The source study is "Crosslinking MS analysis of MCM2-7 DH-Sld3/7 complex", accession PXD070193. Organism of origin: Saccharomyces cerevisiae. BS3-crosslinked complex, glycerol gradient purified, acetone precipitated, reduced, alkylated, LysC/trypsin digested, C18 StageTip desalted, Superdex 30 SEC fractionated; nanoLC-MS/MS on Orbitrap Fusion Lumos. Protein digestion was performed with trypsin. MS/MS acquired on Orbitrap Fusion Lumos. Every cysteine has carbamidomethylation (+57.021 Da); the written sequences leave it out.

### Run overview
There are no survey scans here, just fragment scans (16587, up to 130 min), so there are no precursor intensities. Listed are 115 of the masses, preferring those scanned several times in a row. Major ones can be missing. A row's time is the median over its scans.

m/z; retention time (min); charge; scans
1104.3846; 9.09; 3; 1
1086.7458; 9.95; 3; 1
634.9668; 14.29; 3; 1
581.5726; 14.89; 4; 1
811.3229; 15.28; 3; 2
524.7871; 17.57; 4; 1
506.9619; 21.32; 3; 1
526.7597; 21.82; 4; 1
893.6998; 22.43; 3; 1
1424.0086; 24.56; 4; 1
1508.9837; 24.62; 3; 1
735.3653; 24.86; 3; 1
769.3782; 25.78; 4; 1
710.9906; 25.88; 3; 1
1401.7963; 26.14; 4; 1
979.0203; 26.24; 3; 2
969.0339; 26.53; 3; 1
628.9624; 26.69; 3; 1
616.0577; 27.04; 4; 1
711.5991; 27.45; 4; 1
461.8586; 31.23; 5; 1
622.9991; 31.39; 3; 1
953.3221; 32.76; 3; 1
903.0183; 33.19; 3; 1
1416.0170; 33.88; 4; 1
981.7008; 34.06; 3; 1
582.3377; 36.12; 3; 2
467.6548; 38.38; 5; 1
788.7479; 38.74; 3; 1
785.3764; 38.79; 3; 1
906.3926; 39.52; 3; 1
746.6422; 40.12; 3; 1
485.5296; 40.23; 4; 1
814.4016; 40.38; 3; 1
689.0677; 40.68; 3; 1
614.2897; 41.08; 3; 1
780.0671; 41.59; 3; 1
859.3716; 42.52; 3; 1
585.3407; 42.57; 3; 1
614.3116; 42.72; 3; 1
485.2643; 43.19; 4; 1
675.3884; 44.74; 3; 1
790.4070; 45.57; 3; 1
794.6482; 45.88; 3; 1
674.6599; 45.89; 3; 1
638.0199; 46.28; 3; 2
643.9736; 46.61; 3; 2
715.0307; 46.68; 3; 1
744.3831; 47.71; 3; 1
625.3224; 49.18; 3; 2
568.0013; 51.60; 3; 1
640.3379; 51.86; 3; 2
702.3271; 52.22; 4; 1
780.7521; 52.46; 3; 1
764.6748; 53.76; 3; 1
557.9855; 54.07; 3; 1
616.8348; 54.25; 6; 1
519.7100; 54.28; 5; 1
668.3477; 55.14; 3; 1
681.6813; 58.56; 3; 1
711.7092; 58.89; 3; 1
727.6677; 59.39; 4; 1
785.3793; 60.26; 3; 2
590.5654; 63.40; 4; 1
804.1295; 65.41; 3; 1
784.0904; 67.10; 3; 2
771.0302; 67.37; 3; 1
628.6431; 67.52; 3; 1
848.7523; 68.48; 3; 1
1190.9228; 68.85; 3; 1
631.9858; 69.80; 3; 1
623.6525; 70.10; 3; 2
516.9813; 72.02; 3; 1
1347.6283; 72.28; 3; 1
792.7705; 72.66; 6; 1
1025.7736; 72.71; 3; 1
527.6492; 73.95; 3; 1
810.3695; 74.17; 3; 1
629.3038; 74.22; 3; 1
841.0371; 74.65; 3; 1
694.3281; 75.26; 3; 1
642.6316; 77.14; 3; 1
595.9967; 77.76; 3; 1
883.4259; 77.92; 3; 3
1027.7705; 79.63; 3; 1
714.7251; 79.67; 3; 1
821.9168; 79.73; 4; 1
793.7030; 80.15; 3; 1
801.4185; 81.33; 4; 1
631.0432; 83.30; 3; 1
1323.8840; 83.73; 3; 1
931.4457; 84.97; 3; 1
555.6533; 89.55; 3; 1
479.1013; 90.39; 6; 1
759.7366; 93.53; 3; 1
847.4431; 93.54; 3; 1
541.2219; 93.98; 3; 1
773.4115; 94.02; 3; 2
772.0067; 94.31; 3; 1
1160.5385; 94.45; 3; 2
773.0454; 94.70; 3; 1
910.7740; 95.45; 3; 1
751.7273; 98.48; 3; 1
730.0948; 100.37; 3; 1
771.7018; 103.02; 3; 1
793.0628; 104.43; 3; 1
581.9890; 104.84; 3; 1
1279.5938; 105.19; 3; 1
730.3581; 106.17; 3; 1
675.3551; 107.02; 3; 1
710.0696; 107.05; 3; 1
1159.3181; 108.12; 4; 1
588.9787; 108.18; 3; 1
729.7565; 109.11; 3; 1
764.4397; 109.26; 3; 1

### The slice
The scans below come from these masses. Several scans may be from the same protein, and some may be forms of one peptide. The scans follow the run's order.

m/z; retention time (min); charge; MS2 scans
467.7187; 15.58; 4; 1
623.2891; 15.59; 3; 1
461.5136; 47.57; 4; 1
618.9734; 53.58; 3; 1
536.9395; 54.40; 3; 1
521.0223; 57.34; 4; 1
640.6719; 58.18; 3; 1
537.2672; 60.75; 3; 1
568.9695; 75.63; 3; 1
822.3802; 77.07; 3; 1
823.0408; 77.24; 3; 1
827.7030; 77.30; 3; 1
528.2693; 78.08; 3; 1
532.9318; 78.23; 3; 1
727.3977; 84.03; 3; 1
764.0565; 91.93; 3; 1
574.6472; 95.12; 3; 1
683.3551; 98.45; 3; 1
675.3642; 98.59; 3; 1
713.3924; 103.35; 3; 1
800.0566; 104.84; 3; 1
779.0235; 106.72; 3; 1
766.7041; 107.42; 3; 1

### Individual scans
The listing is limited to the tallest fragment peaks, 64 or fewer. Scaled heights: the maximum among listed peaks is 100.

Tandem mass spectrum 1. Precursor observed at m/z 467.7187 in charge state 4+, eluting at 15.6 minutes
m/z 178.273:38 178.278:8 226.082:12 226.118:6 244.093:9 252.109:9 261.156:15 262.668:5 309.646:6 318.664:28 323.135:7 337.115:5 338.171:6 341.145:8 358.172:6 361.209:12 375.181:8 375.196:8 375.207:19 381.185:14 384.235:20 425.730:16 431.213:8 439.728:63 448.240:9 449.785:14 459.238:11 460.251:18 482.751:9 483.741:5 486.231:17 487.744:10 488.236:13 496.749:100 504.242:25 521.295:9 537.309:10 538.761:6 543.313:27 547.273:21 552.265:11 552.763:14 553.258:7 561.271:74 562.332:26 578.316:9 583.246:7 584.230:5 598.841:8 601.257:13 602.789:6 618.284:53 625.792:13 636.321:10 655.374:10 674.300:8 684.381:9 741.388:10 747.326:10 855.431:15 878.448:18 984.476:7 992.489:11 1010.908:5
Likeliest peptide: HNLRDLENEENENNK
Assignment confidence: firm, 99%
What each peak is: 226.08 is int. EN-H2O | 244.09 is int. EN | 252.11 is b2 | 261.16 is y2 | 309.65 is y5++ | 318.66 is b5++ | 358.17 is y3-NH3 | 375.20 is y3 | 375.21 is b6++ | 384.24 is int. NLR | 431.21 is b7-NH3++ | 439.73 is b7++ | 486.23 is y4-H2O | 487.74 is b8-H2O++ | 488.24 is b8-NH3++ | 496.75 is b8++ | 504.24 is y4 | 521.30 is b4 | 552.27 is b9-H2O++ | 552.76 is b9-H2O++ 13C | 561.27 is b9++ | 601.26 is y5-NH3 | 618.28 is y5 | 625.79 is b10++ | 636.32 is b5 | 674.30 is b11-NH3++ | 747.33 is y6 | 878.45 is b7 | 992.49 is b8

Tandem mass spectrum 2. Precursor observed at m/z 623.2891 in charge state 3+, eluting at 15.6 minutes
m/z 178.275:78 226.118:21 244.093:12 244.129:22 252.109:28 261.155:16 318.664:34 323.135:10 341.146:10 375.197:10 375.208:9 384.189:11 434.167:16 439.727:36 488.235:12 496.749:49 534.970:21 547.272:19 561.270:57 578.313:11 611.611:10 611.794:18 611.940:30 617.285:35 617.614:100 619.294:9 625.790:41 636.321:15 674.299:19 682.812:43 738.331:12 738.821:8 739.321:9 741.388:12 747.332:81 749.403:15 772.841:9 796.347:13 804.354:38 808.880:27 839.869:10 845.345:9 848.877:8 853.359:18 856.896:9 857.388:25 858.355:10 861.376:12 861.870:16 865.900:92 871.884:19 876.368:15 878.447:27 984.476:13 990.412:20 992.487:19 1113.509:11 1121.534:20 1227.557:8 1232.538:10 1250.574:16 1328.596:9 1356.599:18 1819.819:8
The same neutral mass as scan 1, at another charge and at about the same time. Shared peaks include scan 1's b7++, b8, b8++, b9++, b10++, y2, y3 and y6.
Likeliest peptide: HNLRDLENEENENNK
Assignment confidence: firm, 99%
What each peak is: 244.09 is int. EN | 244.13 is y2-NH3 | 252.11 is b2 | 261.16 is y2 | 318.66 is b5++ | 375.20 is y3 | 375.21 is b6++ | 439.73 is b7++ | 488.24 is b8-NH3++ | 496.75 is b8++ | 561.27 is b9++ | 617.29 is prec-H2O+++ | 617.61 is prec-NH3+++ | 619.29 is b5-NH3 | 625.79 is b10++ | 636.32 is b5 | 682.81 is b11++ | 738.33 is b12-H2O++ | 738.82 is b12-NH3++ | 739.32 is b12-NH3++ 13C | 747.33 is y6 | 749.40 is b6 | 804.35 is b13++ | 808.88 is y13++ | 856.90 is y14-H2O++ | 857.39 is y14-NH3++ | 858.36 is y7-H2O | 861.38 is b14++ | 861.87 is b14++ 13C | 865.90 is y14++ | 876.37 is y7 | 878.45 is b7 | 990.41 is y8 | 992.49 is b8 | 1121.53 is b9 | 1232.54 is y10 | 1250.57 is b10

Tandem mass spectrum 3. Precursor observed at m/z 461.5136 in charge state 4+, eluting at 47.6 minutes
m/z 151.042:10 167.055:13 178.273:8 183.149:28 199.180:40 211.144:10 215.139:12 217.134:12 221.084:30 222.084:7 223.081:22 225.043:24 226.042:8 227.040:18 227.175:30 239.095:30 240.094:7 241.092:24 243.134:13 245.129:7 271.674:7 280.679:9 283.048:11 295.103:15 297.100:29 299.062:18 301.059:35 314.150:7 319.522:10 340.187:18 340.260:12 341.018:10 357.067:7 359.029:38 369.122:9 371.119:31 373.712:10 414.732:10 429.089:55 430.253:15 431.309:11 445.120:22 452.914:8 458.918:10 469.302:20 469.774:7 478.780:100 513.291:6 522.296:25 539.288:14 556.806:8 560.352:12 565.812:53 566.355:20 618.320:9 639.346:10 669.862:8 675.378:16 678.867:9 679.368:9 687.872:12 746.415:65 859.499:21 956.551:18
Likeliest peptide: LLLEPFSSPIADEKRK
Assignment confidence: firm, 99%
What each peak is: 183.15 is int. PI-CO | 199.18 is a2 | 211.14 is int. PI | 215.14 is int. LE-CO | 217.13 is int. PF-CO | 227.18 is b2 | 243.13 is int. LE | 245.13 is int. PF | 271.67 is y4-H2O++ | 280.68 is y4++ | 319.52 is y8+++ | 340.19 is int. LEP | 340.26 is b3 | 373.71 is y6++ | 430.25 is y7++ | 431.31 is y3 | 458.92 is y12+++ | 469.30 is b4 | 469.77 is y8-H2O++ | 478.78 is y8++ | 513.29 is y9-H2O++ | 522.30 is y9++ | 556.81 is y10-H2O++ | 560.35 is y4 | 565.81 is y10++ | 566.36 is b5 | 639.35 is y11++ | 675.38 is y5 | 678.87 is y12-H2O++ | 679.37 is y12-H2O++ 13C | 687.87 is y12++ | 746.42 is y6 | 859.50 is y7 | 956.55 is y8

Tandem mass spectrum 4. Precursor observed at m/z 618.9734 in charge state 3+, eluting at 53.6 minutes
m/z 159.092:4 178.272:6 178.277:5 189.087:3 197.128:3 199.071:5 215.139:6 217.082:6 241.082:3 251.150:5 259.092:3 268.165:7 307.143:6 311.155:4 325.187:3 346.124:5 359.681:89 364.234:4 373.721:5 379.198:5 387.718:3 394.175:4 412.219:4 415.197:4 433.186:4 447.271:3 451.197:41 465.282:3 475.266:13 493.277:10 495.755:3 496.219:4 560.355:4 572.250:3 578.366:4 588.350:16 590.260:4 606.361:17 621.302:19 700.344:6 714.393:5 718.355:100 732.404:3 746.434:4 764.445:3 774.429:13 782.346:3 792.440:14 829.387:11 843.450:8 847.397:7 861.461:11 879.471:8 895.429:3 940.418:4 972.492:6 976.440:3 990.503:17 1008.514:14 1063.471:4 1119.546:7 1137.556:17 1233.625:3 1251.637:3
Likeliest peptide: ELLHLWSEEPK[Acetyl]GSCK
Assignment confidence: good, 90%
What each peak is: 159.09 is imm W | 189.09 is int. SE-CO | 199.07 is int. SE-H2O | 215.14 is a2 | 217.08 is int. SE | 241.08 is int. EE-H2O | 251.15 is int. LH | 259.09 is int. EE | 268.17 is int. PK[Acetyl] | 307.14 is y2 | 311.16 is y5++ | 325.19 is int. PK[Acetyl]G | 346.12 is int. SEE | 359.68 is y6++ | 364.23 is int. LLH | 387.72 is b6-H2O++ | 394.18 is y3 | 412.22 is int. PK[Acetyl]GS | 415.20 is y7-H2O++ | 433.19 is y4-H2O | 451.20 is y4 | 465.28 is a4 | 475.27 is b4-H2O | 493.28 is b4 | 495.76 is b8-H2O++ | 572.25 is int. PK[Acetyl]GSC | 578.37 is a5 | 588.35 is b5-H2O | 606.36 is b5 | 621.30 is y5 | 700.34 is y6-H2O | 718.36 is y6 | 764.45 is a6 | 774.43 is b6-H2O | 792.44 is b6 | 829.39 is y7-H2O | 847.40 is y7 | 861.46 is b7-H2O | 879.47 is b7 | 976.44 is y8 | 990.50 is b8-H2O | 1008.51 is b8 | 1063.47 is y9 | 1119.55 is b9-H2O | 1137.56 is b9

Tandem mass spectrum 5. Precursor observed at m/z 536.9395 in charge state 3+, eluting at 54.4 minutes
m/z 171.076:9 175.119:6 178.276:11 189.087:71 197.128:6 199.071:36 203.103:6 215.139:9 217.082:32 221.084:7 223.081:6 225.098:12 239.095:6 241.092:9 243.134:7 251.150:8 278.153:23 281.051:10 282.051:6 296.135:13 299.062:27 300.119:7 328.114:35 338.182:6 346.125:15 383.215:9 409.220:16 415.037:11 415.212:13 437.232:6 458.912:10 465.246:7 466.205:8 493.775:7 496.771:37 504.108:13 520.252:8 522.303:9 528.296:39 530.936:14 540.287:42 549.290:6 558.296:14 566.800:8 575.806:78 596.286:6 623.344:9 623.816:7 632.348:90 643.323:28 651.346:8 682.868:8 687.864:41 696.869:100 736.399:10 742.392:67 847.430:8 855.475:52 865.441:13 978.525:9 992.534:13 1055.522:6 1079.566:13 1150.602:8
Likeliest peptide: DTELASHIVDLHMK
Assignment confidence: firm, 99%
What each peak is: 189.09 is a2 | 199.07 is b2-H2O | 215.14 is int. EL-CO | 217.08 is b2 | 225.10 is int. SH | 243.13 is int. EL | 251.15 is int. HI | 278.15 is y2 | 296.14 is int. ASH | 328.11 is b3-H2O | 338.18 is int. SHI | 346.13 is b3 | 409.22 is int. LASH | 415.21 is y3 | 465.25 is int. HIVD | 496.77 is y8++ | 528.30 is y4 | 530.94 is prec-H2O+++ | 540.29 is y9++ | 566.80 is y10-H2O++ | 575.81 is y10++ | 623.34 is y11-H2O++ | 632.35 is y11++ | 643.32 is y5 | 687.86 is y12-H2O++ | 696.87 is y12++ | 742.39 is y6 | 855.48 is y7 | 992.53 is y8 | 1079.57 is y9 | 1150.60 is y10

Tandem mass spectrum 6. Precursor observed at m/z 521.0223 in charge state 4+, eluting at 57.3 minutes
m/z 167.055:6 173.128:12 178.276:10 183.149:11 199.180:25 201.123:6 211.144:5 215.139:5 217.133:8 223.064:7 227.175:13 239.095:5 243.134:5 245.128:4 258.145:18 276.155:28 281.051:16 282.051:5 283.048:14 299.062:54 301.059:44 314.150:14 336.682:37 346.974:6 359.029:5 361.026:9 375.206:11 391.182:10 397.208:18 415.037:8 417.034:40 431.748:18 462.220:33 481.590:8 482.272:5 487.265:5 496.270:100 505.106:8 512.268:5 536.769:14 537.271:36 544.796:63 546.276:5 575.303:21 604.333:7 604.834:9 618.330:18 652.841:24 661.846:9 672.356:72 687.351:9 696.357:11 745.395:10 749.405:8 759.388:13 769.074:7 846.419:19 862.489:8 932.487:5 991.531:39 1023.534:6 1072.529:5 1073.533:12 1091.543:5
Likeliest peptide: HDNRLLLEPFSSPIADEK
Assignment confidence: firm, 99%
What each peak is: 183.15 is int. PI-CO | 199.18 is int. LL-CO | 211.14 is int. PI | 215.14 is int. LE-CO | 217.13 is int. PF-CO | 227.18 is int. LL | 243.13 is int. LE | 245.13 is int. PF | 258.15 is y2-H2O | 276.16 is y2 | 336.68 is y6++ | 375.21 is b6++ | 391.18 is y3 | 397.21 is int. PIAD | 431.75 is b7++ | 462.22 is y4 | 487.27 is b8-H2O++ | 496.27 is b8++ | 536.77 is y10-H2O++ | 544.80 is b9++ | 575.30 is y5 | 618.33 is b10++ | 652.84 is b11-H2O++ | 661.85 is b11++ | 672.36 is y6 | 696.36 is b12-H2O++ | 749.41 is b6 | 759.39 is y7 | 846.42 is y8 | 862.49 is b7 | 991.53 is b8 | 1072.53 is y10-H2O

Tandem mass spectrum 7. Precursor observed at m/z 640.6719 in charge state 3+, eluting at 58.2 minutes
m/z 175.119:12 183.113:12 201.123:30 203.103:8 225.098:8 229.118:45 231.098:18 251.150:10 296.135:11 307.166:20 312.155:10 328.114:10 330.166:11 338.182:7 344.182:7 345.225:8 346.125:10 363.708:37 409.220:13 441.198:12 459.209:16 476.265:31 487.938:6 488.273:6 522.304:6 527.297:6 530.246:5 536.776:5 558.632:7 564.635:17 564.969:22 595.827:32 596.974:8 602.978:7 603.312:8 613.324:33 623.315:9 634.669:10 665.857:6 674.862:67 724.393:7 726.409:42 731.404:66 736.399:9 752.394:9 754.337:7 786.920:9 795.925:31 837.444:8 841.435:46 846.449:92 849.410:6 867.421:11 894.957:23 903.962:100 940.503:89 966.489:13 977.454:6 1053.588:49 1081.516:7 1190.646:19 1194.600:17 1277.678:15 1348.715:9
Compared with scan 5, the neutral mass is about 311.20 Da heavier. Moved by the same mass, divided by the ion's charge: scan 5's y3 to 726.41 (y5 here), y6 to 1053.59 (y8 here), y10++ to 731.40 (y12++ here).
Likeliest peptide: IDTELASHIVDLHMK[Acetyl]R
Assignment confidence: good, 90%
What each peak is: 175.12 is y1 | 201.12 is a2 | 203.10 is int. TE-CO | 225.10 is int. SH | 229.12 is b2 | 231.10 is int. TE | 251.15 is int. HI | 296.14 is int. ASH | 307.17 is y4++ | 312.16 is b3-H2O | 328.11 is int. DTE-H2O | 330.17 is b3 | 338.18 is int. SHI | 344.18 is int. TEL | 345.23 is y2 | 346.13 is int. DTE | 363.71 is y5++ | 409.22 is int. LASH | 441.20 is b4-H2O | 459.21 is b4 | 476.27 is y3 | 527.30 is y8++ | 564.64 is y14+++ | 564.97 is y14+++ 13C | 595.83 is y9++ | 602.98 is y15+++ | 603.31 is y15+++ 13C | 613.32 is y4 | 634.67 is prec-H2O+++ | 665.86 is y11-H2O++ | 674.86 is y11++ | 726.41 is y5 | 731.40 is y12++ | 786.92 is y13-H2O++ | 795.93 is y13++ | 837.44 is y14-H2O++ | 841.44 is y6 | 846.45 is y14++ | 849.41 is b8-H2O | 867.42 is b8 | 894.96 is y15-H2O++ | 903.96 is y15++ | 940.50 is y7 | 1053.59 is y8 | 1190.65 is y9 | 1194.60 is b11 | 1277.68 is y10 | 1348.72 is y11

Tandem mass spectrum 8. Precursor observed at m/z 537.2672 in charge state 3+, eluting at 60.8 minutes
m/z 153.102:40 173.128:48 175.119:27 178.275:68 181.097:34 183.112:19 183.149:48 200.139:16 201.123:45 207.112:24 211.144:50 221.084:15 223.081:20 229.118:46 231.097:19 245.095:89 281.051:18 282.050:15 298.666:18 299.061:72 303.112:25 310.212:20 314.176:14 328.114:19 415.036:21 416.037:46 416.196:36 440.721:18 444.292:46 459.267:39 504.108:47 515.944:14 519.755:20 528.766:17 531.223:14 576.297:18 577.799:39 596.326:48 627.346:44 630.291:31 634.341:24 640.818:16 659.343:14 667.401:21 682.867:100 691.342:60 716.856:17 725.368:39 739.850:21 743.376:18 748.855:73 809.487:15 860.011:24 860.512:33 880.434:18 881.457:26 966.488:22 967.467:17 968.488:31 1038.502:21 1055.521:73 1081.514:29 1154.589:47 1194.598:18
Against scan 7, the neutral mass is about 310.21 Da lighter. Recurring here: that scan's b2 and b11. Moved by the same mass: that scan's y4 to 303.11 (y2 here), y5 to 416.20 (y3 here), y6 to 531.22 (y4 here), y7 to 630.29 (y5 here), y8 to 743.38 (y6 here).
Likeliest peptide: IDTELASHIVDLHM[Oxidation]
Assignment confidence: good, 90%
Competing matches: IDTELASHIVDLH[Oxidation]M (speculative, 5%)
The fragments leave the site open.
What each peak is, taking the likeliest candidate: 201.12 is a2 | 229.12 is b2 | 303.11 is y2 | 416.20 is y3 | 440.72 is y7++ | 519.76 is y9++ | 531.22 is y4 | 576.30 is y10++ | 630.29 is y5 | 640.82 is y11++ | 659.34 is y12-CH4SO++ | 691.34 is y12++ | 716.86 is y13-CH4SO++ | 725.37 is y6-H2O | 739.85 is y13-H2O++ | 743.38 is y6 | 748.86 is y13++ | 880.43 is y7 | 967.47 is y8 | 1038.50 is y9 | 1194.60 is b11

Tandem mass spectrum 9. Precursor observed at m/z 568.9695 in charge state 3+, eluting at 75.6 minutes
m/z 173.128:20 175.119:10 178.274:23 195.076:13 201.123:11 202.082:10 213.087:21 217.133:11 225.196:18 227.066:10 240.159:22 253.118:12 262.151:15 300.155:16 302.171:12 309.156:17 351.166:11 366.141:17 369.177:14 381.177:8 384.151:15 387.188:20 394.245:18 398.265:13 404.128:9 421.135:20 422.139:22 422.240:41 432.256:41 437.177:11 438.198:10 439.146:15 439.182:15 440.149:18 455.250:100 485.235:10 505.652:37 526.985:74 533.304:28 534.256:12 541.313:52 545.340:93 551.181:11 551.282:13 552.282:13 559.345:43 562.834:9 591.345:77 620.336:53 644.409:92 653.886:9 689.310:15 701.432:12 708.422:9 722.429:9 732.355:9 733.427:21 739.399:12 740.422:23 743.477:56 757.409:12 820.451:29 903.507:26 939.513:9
Likeliest peptide: NSSTIADLCVVLK[Acetyl]SR
Assignment confidence: good, 90%
What each peak is: 175.12 is y1 | 202.08 is b2 | 262.15 is y2 | 300.16 is int. IAD | 302.17 is int. STI | 432.26 is y3 | 485.24 is b5-H2O | 545.34 is y4 | 644.41 is y5 | 689.31 is b7 | 743.48 is y6 | 903.51 is y7

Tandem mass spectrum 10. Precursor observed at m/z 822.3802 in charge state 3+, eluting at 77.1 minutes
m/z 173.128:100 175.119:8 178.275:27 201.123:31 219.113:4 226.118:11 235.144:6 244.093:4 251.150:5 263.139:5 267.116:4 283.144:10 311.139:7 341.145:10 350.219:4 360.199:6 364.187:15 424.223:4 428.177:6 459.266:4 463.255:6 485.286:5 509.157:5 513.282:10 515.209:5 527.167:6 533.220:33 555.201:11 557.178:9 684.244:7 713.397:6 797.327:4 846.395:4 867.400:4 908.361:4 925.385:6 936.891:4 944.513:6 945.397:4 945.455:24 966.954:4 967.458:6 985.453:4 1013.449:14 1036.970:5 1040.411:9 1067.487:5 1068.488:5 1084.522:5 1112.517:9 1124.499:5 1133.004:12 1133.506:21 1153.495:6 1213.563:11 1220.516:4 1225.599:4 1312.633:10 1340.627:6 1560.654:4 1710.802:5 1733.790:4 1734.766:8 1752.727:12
Likeliest peptide: TVYVIHPNCEVLDQLEPQDSS plus a sodium ion in place of a proton (+21.982 Da), site not determined
Assignment confidence: good, 90%
What each peak is: 173.13 is a2 | 201.12 is b2 | 226.12 is int. PQ | 235.14 is int. VY-CO | 244.09 is int. DQ | 251.15 is int. IH | 263.14 is int. VY | 341.15 is int. PQD | 350.22 is int. VIH | 364.19 is b3 | 428.18 is int. PQDS | 463.26 is b4 | 513.28 is int. YVIH | 515.21 is y5-H2O | 533.22 is y5 | 684.24 is y6 | 713.40 is b6 | 797.33 is y7 | 908.36 is y8-NH3 | 925.39 is y8 | 936.89 is y16-NH3++ | 945.40 is y16++ | 966.95 is b16++ | 967.46 is b16++ 13C | 1040.41 is y9 | 1067.49 is b9-NH3 | 1068.49 is b9-NH3 13C | 1084.52 is b9 | 1124.50 is y19-NH3++ | 1133.00 is y19++ | 1133.51 is y19++ 13C | 1153.50 is y10 | 1213.56 is b10 | 1312.63 is b11 | 1752.73 is y15

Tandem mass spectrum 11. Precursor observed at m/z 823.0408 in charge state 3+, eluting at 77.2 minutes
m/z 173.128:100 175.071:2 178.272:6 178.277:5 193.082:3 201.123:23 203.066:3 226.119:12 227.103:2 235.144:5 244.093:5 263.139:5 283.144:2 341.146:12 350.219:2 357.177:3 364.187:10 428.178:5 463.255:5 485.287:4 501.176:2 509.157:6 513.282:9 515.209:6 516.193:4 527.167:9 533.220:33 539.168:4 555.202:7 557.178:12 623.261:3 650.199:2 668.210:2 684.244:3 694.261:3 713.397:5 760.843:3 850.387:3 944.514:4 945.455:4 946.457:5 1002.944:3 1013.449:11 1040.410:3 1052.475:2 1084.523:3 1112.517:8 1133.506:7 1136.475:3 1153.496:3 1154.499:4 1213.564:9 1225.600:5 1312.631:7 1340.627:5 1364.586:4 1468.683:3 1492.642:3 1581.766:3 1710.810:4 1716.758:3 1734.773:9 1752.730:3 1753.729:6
Likeliest peptide: TVYVIHPNCEVLDQLEPQDSS with an aluminium ion in place of three protons (+23.958 Da) (unlocalised)
Assignment confidence: tentative, 40%
What each peak is: 173.13 is a2 | 175.07 is y2-H2O | 193.08 is y2 | 201.12 is b2 | 203.07 is int. DS | 226.12 is int. PQ | 227.10 is int. EP | 235.14 is int. VY-CO | 244.09 is int. QD | 263.14 is int. VY | 341.15 is int. PQD | 350.22 is int. VIH | 364.19 is b3 | 428.18 is int. PQDS | 463.26 is b4 | 501.18 is int. PNCE | 513.28 is int. YVIH | 515.21 is y5-H2O | 516.19 is y5-NH3 | 533.22 is y5 | 713.40 is b6 | 1084.52 is b9 | 1213.56 is b10 | 1312.63 is b11

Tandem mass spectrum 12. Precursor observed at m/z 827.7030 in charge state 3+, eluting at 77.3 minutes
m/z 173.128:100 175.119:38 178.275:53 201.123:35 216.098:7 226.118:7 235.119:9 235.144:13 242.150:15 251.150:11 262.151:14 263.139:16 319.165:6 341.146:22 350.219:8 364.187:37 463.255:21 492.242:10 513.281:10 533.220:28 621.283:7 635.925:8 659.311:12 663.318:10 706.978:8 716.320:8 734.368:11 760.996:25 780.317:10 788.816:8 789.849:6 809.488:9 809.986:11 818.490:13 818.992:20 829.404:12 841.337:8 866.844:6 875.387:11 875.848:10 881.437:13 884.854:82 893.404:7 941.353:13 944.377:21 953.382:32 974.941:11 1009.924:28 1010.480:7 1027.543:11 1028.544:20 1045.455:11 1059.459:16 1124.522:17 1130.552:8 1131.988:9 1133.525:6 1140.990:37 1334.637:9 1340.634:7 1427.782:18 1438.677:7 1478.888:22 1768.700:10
Likeliest peptide: TVYVIHPNCEVLDQLEPQDSS with a calcium ion in place of two protons (+37.947 Da); the site is not settled
Assignment confidence: tentative, 40%
What each peak is: 173.13 is a2 | 201.12 is b2 | 341.15 is int. PQD | 350.22 is int. VIH | 364.19 is b3 | 463.26 is b4 | 513.28 is int. YVIH | 533.22 is y5 | 761.00 is y19+++ | 789.85 is b13++ | 944.38 is y16-H2O++ | 953.38 is y16++ | 974.94 is b16++ | 1009.92 is y17++ | 1059.46 is y18++ | 1131.99 is y19-H2O++ | 1140.99 is y19++ | 1768.70 is y15

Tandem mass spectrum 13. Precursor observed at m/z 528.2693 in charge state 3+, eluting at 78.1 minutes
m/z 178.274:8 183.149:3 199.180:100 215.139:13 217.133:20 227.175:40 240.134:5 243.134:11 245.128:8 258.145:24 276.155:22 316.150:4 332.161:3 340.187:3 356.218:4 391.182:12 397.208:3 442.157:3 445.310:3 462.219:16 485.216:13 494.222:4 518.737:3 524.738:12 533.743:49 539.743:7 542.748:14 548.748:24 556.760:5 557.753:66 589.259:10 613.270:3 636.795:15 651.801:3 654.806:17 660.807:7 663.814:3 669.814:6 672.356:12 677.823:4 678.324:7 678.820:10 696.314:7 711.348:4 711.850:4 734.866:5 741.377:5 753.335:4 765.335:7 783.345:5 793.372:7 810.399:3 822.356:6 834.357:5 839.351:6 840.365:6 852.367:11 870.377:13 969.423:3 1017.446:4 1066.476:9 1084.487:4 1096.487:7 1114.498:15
Likeliest peptide: unidentified

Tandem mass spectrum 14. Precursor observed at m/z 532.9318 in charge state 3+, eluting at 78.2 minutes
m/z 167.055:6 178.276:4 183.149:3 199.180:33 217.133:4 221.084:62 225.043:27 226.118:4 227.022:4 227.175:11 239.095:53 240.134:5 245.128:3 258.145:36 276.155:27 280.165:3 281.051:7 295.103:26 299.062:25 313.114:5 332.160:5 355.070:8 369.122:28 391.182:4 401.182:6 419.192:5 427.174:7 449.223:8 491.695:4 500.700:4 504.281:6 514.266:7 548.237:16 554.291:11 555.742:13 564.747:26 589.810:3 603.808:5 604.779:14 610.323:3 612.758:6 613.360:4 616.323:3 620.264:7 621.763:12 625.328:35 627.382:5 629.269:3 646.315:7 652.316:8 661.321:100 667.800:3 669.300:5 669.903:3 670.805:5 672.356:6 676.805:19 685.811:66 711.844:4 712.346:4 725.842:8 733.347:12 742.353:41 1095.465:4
Likeliest peptide: LLLEPFSSPIADEK with a calcium ion in place of two protons (+37.947 Da) (unlocalised)
Assignment confidence: tentative, 40%
What each peak is: 199.18 is a2 | 227.18 is b2 | 258.15 is y2-H2O | 276.16 is y2 | 332.16 is int. PFS | 391.18 is y3 | 419.19 is int. PFSS | 620.26 is y11-H2O++ | 629.27 is y11++ | 672.36 is y6 | 676.81 is y12-H2O++ | 685.81 is y12++ | 742.35 is y13++

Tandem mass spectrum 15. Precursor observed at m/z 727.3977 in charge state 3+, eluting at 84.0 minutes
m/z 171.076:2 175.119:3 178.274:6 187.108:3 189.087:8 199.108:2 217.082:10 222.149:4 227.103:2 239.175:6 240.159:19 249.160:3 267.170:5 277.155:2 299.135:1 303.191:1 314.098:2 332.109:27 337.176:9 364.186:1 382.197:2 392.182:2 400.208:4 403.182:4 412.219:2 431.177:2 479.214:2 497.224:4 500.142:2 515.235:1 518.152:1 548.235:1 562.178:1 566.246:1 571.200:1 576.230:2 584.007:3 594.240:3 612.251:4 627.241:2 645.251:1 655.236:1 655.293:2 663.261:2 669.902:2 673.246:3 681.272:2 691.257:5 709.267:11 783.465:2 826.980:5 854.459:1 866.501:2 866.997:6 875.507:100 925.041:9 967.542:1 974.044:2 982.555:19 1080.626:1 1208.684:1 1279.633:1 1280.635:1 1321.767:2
Likeliest peptide: SEDVPSNILQLLQQK[Acetyl]NRR
Assignment confidence: tentative, 40%
What each peak is: 175.12 is y1 | 189.09 is a2 | 217.08 is b2 | 299.14 is int. PSN | 314.10 is b3-H2O | 332.11 is b3 | 403.18 is a4 | 412.22 is int. PSNI | 431.18 is b4 | 669.90 is y10++ | 783.47 is y12++ | 826.98 is y13++ | 854.46 is y6-NH3 | 866.50 is y14-H2O++ | 867.00 is y14-NH3++ | 875.51 is y14++ | 925.04 is y15++ | 967.54 is y7-NH3 | 974.04 is y16-NH3++ | 982.56 is y16++ | 1080.63 is y8-NH3 | 1208.68 is y9-NH3 | 1321.77 is y10-NH3

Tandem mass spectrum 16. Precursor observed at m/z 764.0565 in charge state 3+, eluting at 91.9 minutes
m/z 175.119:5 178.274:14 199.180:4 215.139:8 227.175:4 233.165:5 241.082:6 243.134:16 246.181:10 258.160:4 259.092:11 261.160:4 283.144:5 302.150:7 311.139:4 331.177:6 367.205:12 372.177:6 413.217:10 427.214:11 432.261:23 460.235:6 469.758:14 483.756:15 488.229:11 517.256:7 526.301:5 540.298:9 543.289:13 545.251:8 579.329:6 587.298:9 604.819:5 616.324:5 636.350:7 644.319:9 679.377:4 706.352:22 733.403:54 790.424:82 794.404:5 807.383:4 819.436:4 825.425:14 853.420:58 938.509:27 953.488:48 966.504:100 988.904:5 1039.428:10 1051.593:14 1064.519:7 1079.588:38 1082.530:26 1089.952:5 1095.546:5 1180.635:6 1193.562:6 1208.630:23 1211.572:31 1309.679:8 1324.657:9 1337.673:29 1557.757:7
Likeliest peptide: SRK[Acetyl]EYFLLEEYGPGFWVK
Assignment confidence: good, 85%
What each peak is: 199.18 is int. LL-CO | 215.14 is int. LE-CO | 227.18 is int. LL | 233.17 is int. FL-CO | 241.08 is int. EE-H2O | 243.13 is int. LE | 246.18 is y2 | 259.09 is int. EE | 261.16 is int. FL | 283.14 is int. YF-CO | 302.15 is int. PGF | 311.14 is int. YF | 367.21 is y6++ | 372.18 is int. LEE | 427.21 is b6++ | 432.26 is y3 | 483.76 is b7++ | 488.23 is int. PGFW | 540.30 is b8++ | 543.29 is b4 | 579.33 is y4 | 587.30 is int. PGFWV | 604.82 is b9++ | 636.35 is y5 | 706.35 is b5 | 733.40 is y6 | 790.42 is y7 | 825.43 is a6 | 853.42 is b6 | 938.51 is a7 | 953.49 is y8 | 966.50 is b7 | 1051.59 is a8 | 1064.52 is y9-H2O | 1079.59 is b8 | 1082.53 is y9 | 1180.64 is a9 | 1193.56 is y10-H2O | 1208.63 is b9 | 1211.57 is y10 | 1309.68 is a10 | 1324.66 is y11 | 1337.67 is b10 | 1557.76 is b12

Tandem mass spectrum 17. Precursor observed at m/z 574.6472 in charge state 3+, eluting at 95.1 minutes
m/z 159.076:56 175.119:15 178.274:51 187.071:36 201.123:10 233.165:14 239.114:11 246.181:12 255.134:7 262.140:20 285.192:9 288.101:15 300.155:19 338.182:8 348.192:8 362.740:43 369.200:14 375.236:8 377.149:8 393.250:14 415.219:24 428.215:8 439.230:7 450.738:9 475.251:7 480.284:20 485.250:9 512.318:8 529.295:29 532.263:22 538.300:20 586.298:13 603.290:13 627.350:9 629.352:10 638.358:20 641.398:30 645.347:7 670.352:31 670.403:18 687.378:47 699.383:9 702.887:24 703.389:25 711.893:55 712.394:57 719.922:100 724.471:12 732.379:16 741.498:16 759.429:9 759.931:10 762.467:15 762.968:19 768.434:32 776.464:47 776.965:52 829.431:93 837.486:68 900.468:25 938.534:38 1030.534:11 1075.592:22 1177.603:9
Likeliest peptide: DALFSIHTPLAYFVK
Assignment confidence: firm, 99%
What each peak is: 159.08 is a2 | 187.07 is b2 | 246.18 is y2 | 300.16 is b3 | 338.18 is int. SIH | 348.19 is int. LFS | 393.25 is y3 | 439.23 is int. SIHT | 485.25 is int. FSIH | 529.30 is y9-H2O++ | 538.30 is y9++ | 627.35 is y5 | 629.35 is y11-H2O++ | 638.36 is y11++ | 702.89 is y12-H2O++ | 703.39 is y12-H2O++ 13C | 711.89 is y12++ | 712.39 is y12++ 13C | 759.43 is y13-H2O++ | 759.93 is y13-H2O++ 13C | 768.43 is y13++ | 837.49 is y7 | 938.53 is y8 | 1075.59 is y9

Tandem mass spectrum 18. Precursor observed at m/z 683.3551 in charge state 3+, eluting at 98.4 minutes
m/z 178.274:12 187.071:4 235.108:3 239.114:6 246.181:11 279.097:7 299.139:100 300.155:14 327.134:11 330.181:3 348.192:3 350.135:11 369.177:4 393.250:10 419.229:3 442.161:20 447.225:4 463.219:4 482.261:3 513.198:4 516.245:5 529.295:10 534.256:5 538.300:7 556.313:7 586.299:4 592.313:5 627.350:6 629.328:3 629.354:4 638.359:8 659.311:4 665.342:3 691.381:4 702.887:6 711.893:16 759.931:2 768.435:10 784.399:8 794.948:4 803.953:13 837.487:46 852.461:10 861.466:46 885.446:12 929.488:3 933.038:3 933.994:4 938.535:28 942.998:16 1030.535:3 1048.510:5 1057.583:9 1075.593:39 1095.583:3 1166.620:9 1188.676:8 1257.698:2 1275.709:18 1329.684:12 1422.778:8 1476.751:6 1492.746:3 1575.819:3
Compared with scan 17, this peptide measures about 326.12 Da heavier. Recurring here: that scan's y5, y7, y8, y9, y9++, y11++, y12++ and y13++. Shifted by that mass: scan 17's b2 to 513.20 (b4 here).
Likeliest peptide: YYDALFSIHTPLAYFVK
Assignment confidence: firm, 99%
What each peak is: 187.07 is int. DA | 235.11 is int. FS | 239.11 is int. HT | 246.18 is y2 | 279.10 is int. YD | 299.14 is a2 | 300.16 is int. DAL | 327.13 is b2 | 330.18 is int. LFS-H2O | 348.19 is int. LFS | 350.14 is int. YDA | 393.25 is y3 | 419.23 is int. ALFS | 442.16 is b3 | 447.23 is int. DALF | 463.22 is int. YDAL | 513.20 is b4 | 529.30 is y9-H2O++ | 538.30 is y9++ | 556.31 is y4 | 592.31 is int. PLAYF | 627.35 is y5 | 629.35 is y11-H2O++ | 638.36 is y11++ | 691.38 is int. PLAYFV | 702.89 is y12-H2O++ | 711.89 is y12++ | 768.44 is y13++ | 794.95 is y14-H2O++ | 803.95 is y14++ | 837.49 is y7 | 852.46 is y15-H2O++ | 861.47 is y15++ | 933.99 is y16-H2O++ | 938.54 is y8 | 943.00 is y16++ | 1057.58 is y9-H2O | 1075.59 is y9 | 1188.68 is y10 | 1257.70 is y11-H2O | 1275.71 is y11 | 1422.78 is y12 | 1492.75 is b13

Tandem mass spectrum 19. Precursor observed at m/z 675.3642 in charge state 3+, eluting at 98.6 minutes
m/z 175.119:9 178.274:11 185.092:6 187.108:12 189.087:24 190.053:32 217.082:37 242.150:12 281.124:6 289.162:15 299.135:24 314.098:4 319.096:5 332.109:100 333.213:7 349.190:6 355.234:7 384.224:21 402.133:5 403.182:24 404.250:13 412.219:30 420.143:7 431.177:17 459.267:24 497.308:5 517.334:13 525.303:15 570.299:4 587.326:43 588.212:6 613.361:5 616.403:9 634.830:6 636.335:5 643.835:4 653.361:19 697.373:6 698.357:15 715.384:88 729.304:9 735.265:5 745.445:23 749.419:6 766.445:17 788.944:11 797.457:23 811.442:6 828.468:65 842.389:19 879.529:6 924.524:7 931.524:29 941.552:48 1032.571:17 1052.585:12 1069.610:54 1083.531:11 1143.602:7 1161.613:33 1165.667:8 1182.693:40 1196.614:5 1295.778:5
Likeliest peptide: SEDVPSNILQLLQQK[Acetyl]NR
Assignment confidence: good, 90%
What each peak is: 175.12 is y1 | 185.09 is int. PS | 189.09 is a2 | 217.08 is b2 | 242.15 is int. LQ | 281.12 is int. PSN-H2O | 289.16 is y2 | 299.14 is int. PSN | 314.10 is b3-H2O | 332.11 is b3 | 355.23 is int. ILQ | 403.18 is a4 | 412.22 is int. PSNI | 431.18 is b4 | 459.27 is y3 | 525.30 is int. PSNIL | 570.30 is y4-NH3 | 587.33 is y4 | 653.36 is int. PSNILQ | 698.36 is y5-NH3 | 715.38 is y5 | 729.30 is b7 | 788.94 is y13-NH3++ | 797.46 is y13++ | 811.44 is y6-NH3 | 828.47 is y6 | 842.39 is b8 | 924.52 is y7-NH3 | 941.55 is y7 | 1052.59 is y8-NH3 | 1069.61 is y8 | 1083.53 is b10 | 1165.67 is y9-NH3 | 1182.69 is y9 | 1196.61 is b11 | 1295.78 is y10

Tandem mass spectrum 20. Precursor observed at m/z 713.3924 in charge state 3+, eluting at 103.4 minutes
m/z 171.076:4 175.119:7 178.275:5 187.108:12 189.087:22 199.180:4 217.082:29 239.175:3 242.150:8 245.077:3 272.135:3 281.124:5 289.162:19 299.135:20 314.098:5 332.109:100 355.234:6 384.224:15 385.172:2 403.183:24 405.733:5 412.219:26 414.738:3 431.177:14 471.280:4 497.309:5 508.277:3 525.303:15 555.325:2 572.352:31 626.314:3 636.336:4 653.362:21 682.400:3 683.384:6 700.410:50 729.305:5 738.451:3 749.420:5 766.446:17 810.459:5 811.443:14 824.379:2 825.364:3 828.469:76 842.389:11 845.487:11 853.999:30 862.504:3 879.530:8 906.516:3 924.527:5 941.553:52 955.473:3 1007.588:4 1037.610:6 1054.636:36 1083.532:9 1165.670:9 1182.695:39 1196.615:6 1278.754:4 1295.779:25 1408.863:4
Compared with scan 19, the neutral mass is about 114.08 Da heavier. Recurring here: that scan's b2, b3, b4, b7, b8, b10, b11 and y1.
Likeliest peptide: SEDVPSNILQLLQQKNRR
Assignment confidence: firm, 99%
What each peak is: 175.12 is y1 | 189.09 is a2 | 217.08 is b2 | 281.12 is int. PSN-H2O | 299.14 is int. PSN | 314.10 is b3-H2O | 332.11 is b3 | 355.23 is int. ILQ | 403.18 is a4 | 412.22 is int. PSNI | 431.18 is b4 | 525.30 is int. PSNIL | 653.36 is int. PSNILQ | 729.31 is b7 | 824.38 is b8-H2O | 825.36 is b8-NH3 | 842.39 is b8 | 955.47 is b9 | 1083.53 is b10 | 1196.62 is b11

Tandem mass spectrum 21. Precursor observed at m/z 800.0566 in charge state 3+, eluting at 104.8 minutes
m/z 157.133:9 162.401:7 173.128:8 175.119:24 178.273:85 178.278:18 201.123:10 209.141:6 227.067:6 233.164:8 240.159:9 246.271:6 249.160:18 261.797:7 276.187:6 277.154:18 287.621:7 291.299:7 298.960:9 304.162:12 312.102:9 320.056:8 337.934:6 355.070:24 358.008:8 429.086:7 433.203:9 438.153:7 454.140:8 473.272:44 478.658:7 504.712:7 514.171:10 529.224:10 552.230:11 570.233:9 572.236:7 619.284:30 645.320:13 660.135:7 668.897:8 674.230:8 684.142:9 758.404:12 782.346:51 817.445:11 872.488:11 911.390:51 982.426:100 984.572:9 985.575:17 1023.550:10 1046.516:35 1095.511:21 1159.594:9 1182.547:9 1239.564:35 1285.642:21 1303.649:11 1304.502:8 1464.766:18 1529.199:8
Likeliest peptide: YLLQK[Acetyl]ENDLGSLAEYWEER
Assignment confidence: firm, 99%
What each peak is: 173.13 is int. SL-CO | 175.12 is y1 | 201.12 is int. SL | 249.16 is a2 | 277.15 is b2 | 304.16 is y2 | 433.20 is y3 | 529.22 is int. K[Acetyl]END | 619.28 is y4 | 782.35 is y5 | 817.45 is b6 | 911.39 is y6 | 982.43 is y7 | 1046.52 is b8 | 1095.51 is y8 | 1159.59 is b9 | 1182.55 is y9 | 1239.56 is y10 | 1285.64 is b11-H2O | 1303.65 is b11

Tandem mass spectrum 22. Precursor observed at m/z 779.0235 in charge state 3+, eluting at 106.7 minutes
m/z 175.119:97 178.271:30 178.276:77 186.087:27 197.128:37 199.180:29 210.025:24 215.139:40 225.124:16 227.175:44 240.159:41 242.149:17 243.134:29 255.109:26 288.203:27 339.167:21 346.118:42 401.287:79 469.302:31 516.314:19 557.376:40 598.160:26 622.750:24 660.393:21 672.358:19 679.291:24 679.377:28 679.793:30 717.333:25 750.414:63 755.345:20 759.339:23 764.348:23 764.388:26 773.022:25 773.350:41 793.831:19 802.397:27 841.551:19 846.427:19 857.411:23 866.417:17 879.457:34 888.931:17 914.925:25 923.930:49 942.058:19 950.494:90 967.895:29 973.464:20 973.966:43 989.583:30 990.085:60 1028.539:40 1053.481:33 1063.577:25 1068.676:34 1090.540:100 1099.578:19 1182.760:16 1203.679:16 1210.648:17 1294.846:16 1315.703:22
Likeliest peptide: ANCVDEITPSFIAEAYDLLR and a calcium ion in place of two protons (+37.947 Da), position not fixed by the fragments
Assignment confidence: good, 90%
What each peak is: 175.12 is y1 | 186.09 is b2 | 288.20 is y2 | 346.12 is b3 | 401.29 is y3 | 516.31 is y4 | 598.16 is b5 | 679.38 is y5 | 717.33 is y18+++ | 750.41 is y6 | 755.35 is y19+++ | 773.02 is prec-H2O+++ | 773.35 is prec-NH3+++ | 879.46 is y7 | 950.49 is y8 | 1063.58 is y9 | 1210.65 is y10

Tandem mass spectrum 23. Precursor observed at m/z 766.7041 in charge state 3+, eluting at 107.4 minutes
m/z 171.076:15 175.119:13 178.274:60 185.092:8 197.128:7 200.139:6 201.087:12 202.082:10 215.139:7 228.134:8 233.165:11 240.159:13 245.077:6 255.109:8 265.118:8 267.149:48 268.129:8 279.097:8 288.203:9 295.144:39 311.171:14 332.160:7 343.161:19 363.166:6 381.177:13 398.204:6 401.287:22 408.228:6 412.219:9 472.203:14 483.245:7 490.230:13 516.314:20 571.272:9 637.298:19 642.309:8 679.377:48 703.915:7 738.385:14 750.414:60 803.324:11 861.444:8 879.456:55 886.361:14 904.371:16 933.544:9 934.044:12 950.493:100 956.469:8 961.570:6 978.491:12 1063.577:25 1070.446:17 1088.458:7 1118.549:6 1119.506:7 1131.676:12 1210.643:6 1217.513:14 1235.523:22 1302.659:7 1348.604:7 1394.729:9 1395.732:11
Compared with scan 22, the neutral mass is about 36.96 Da lighter. The peaks in common include that scan's y3, y4, y5, y6, y7, y8, y9 and y10.
Likeliest peptide: AN[Deamidated]CVDEITPSFIAEAYDLLR
Assignment confidence: good, 95%
What each peak is: 175.12 is y1 | 185.09 is int. PS | 197.13 is int. IT-H2O | 201.09 is int. AE | 215.14 is int. IT | 245.08 is int. DE | 279.10 is int. YD | 288.20 is y2 | 332.16 is int. PSF | 401.29 is y3 | 516.31 is y4 | 679.38 is y5 | 750.41 is y6 | 803.32 is b7 | 861.44 is y7-H2O | 879.46 is y7 | 886.36 is b8-H2O | 904.37 is b8 | 950.49 is y8 | 1063.58 is y9 | 1070.45 is b10-H2O | 1088.46 is b10 | 1210.64 is y10 | 1217.51 is b11-H2O | 1235.52 is b11 | 1348.60 is b12 | 1394.73 is y12 | 1395.73 is y12 13C

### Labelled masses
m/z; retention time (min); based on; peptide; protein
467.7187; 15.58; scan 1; HNLRDLENEENENNK; MCM6
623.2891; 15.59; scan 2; HNLRDLENEENENNK; MCM6
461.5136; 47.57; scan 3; LLLEPFSSPIADEKRK; SLD3
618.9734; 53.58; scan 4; ELLHLWSEEPK[Acetyl]GSCK; SLD3
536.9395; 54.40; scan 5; DTELASHIVDLHMK; MCM6
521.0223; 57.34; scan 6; HDNRLLLEPFSSPIADEK; SLD3
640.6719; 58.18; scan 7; IDTELASHIVDLHMK[Acetyl]R; MCM6
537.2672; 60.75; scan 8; IDTELASHIVDLHM[Oxidation] (site uncertain); MCM6
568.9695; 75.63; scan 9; NSSTIADLCVVLK[Acetyl]SR; SLD3
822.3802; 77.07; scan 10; TVYVIHPNCEVLDQLEPQDSS plus a sodium ion in place of a proton (+21.982 Da), site not determined; MCM6
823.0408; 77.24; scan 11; TVYVIHPNCEVLDQLEPQDSS with an aluminium ion in place of three protons (+23.958 Da) (unlocalised) (only a guess); MCM6, if the peptide is right
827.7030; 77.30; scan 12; TVYVIHPNCEVLDQLEPQDSS, carrying a calcium ion in place of two protons (+37.947 Da) at an undetermined site (only a guess); MCM6, if the peptide is right
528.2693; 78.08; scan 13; no label; -
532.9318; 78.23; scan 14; LLLEPFSSPIADEK and a calcium ion in place of two protons (+37.947 Da), position not fixed by the fragments (only a guess); SLD3, if the peptide is right
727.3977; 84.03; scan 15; SEDVPSNILQLLQQK[Acetyl]NRR (only a guess); SLD3, if the peptide is right
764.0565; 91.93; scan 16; SRK[Acetyl]EYFLLEEYGPGFWVK; SLD3
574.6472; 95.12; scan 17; DALFSIHTPLAYFVK; SLD3
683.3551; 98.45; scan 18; YYDALFSIHTPLAYFVK; SLD3
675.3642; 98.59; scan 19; SEDVPSNILQLLQQK[Acetyl]NR; SLD3
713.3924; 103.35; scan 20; SEDVPSNILQLLQQKNRR; SLD3
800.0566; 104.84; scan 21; YLLQK[Acetyl]ENDLGSLAEYWEER; MCM6
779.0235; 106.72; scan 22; ANCVDEITPSFIAEAYDLLR and a calcium ion in place of two protons (+37.947 Da), position not fixed by the fragments; MCM6
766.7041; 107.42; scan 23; AN[Deamidated]CVDEITPSFIAEAYDLLR; MCM6

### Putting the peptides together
- Scans 1, 2, 5, 7, 8, 10, 21, 22 and 23: 7 peptides of DNA replication licensing factor MCM6 (MCM6, P53091). These scans cover residues 723-738, 813-832, 940-958 and 982-1017 of its 1017 residues. Scans 11 and 12 may belong here too.
- Scans 3, 4, 6, 9, 16, 17, 18, 19 and 20: 9 peptides of DNA replication regulator SLD3 (SLD3, P53135). These scans cover residues 29-46, 55-72, 114-128, 165-181, 222-241 and 255-269 of its 668 residues. Scans 14 and 15 may belong here too.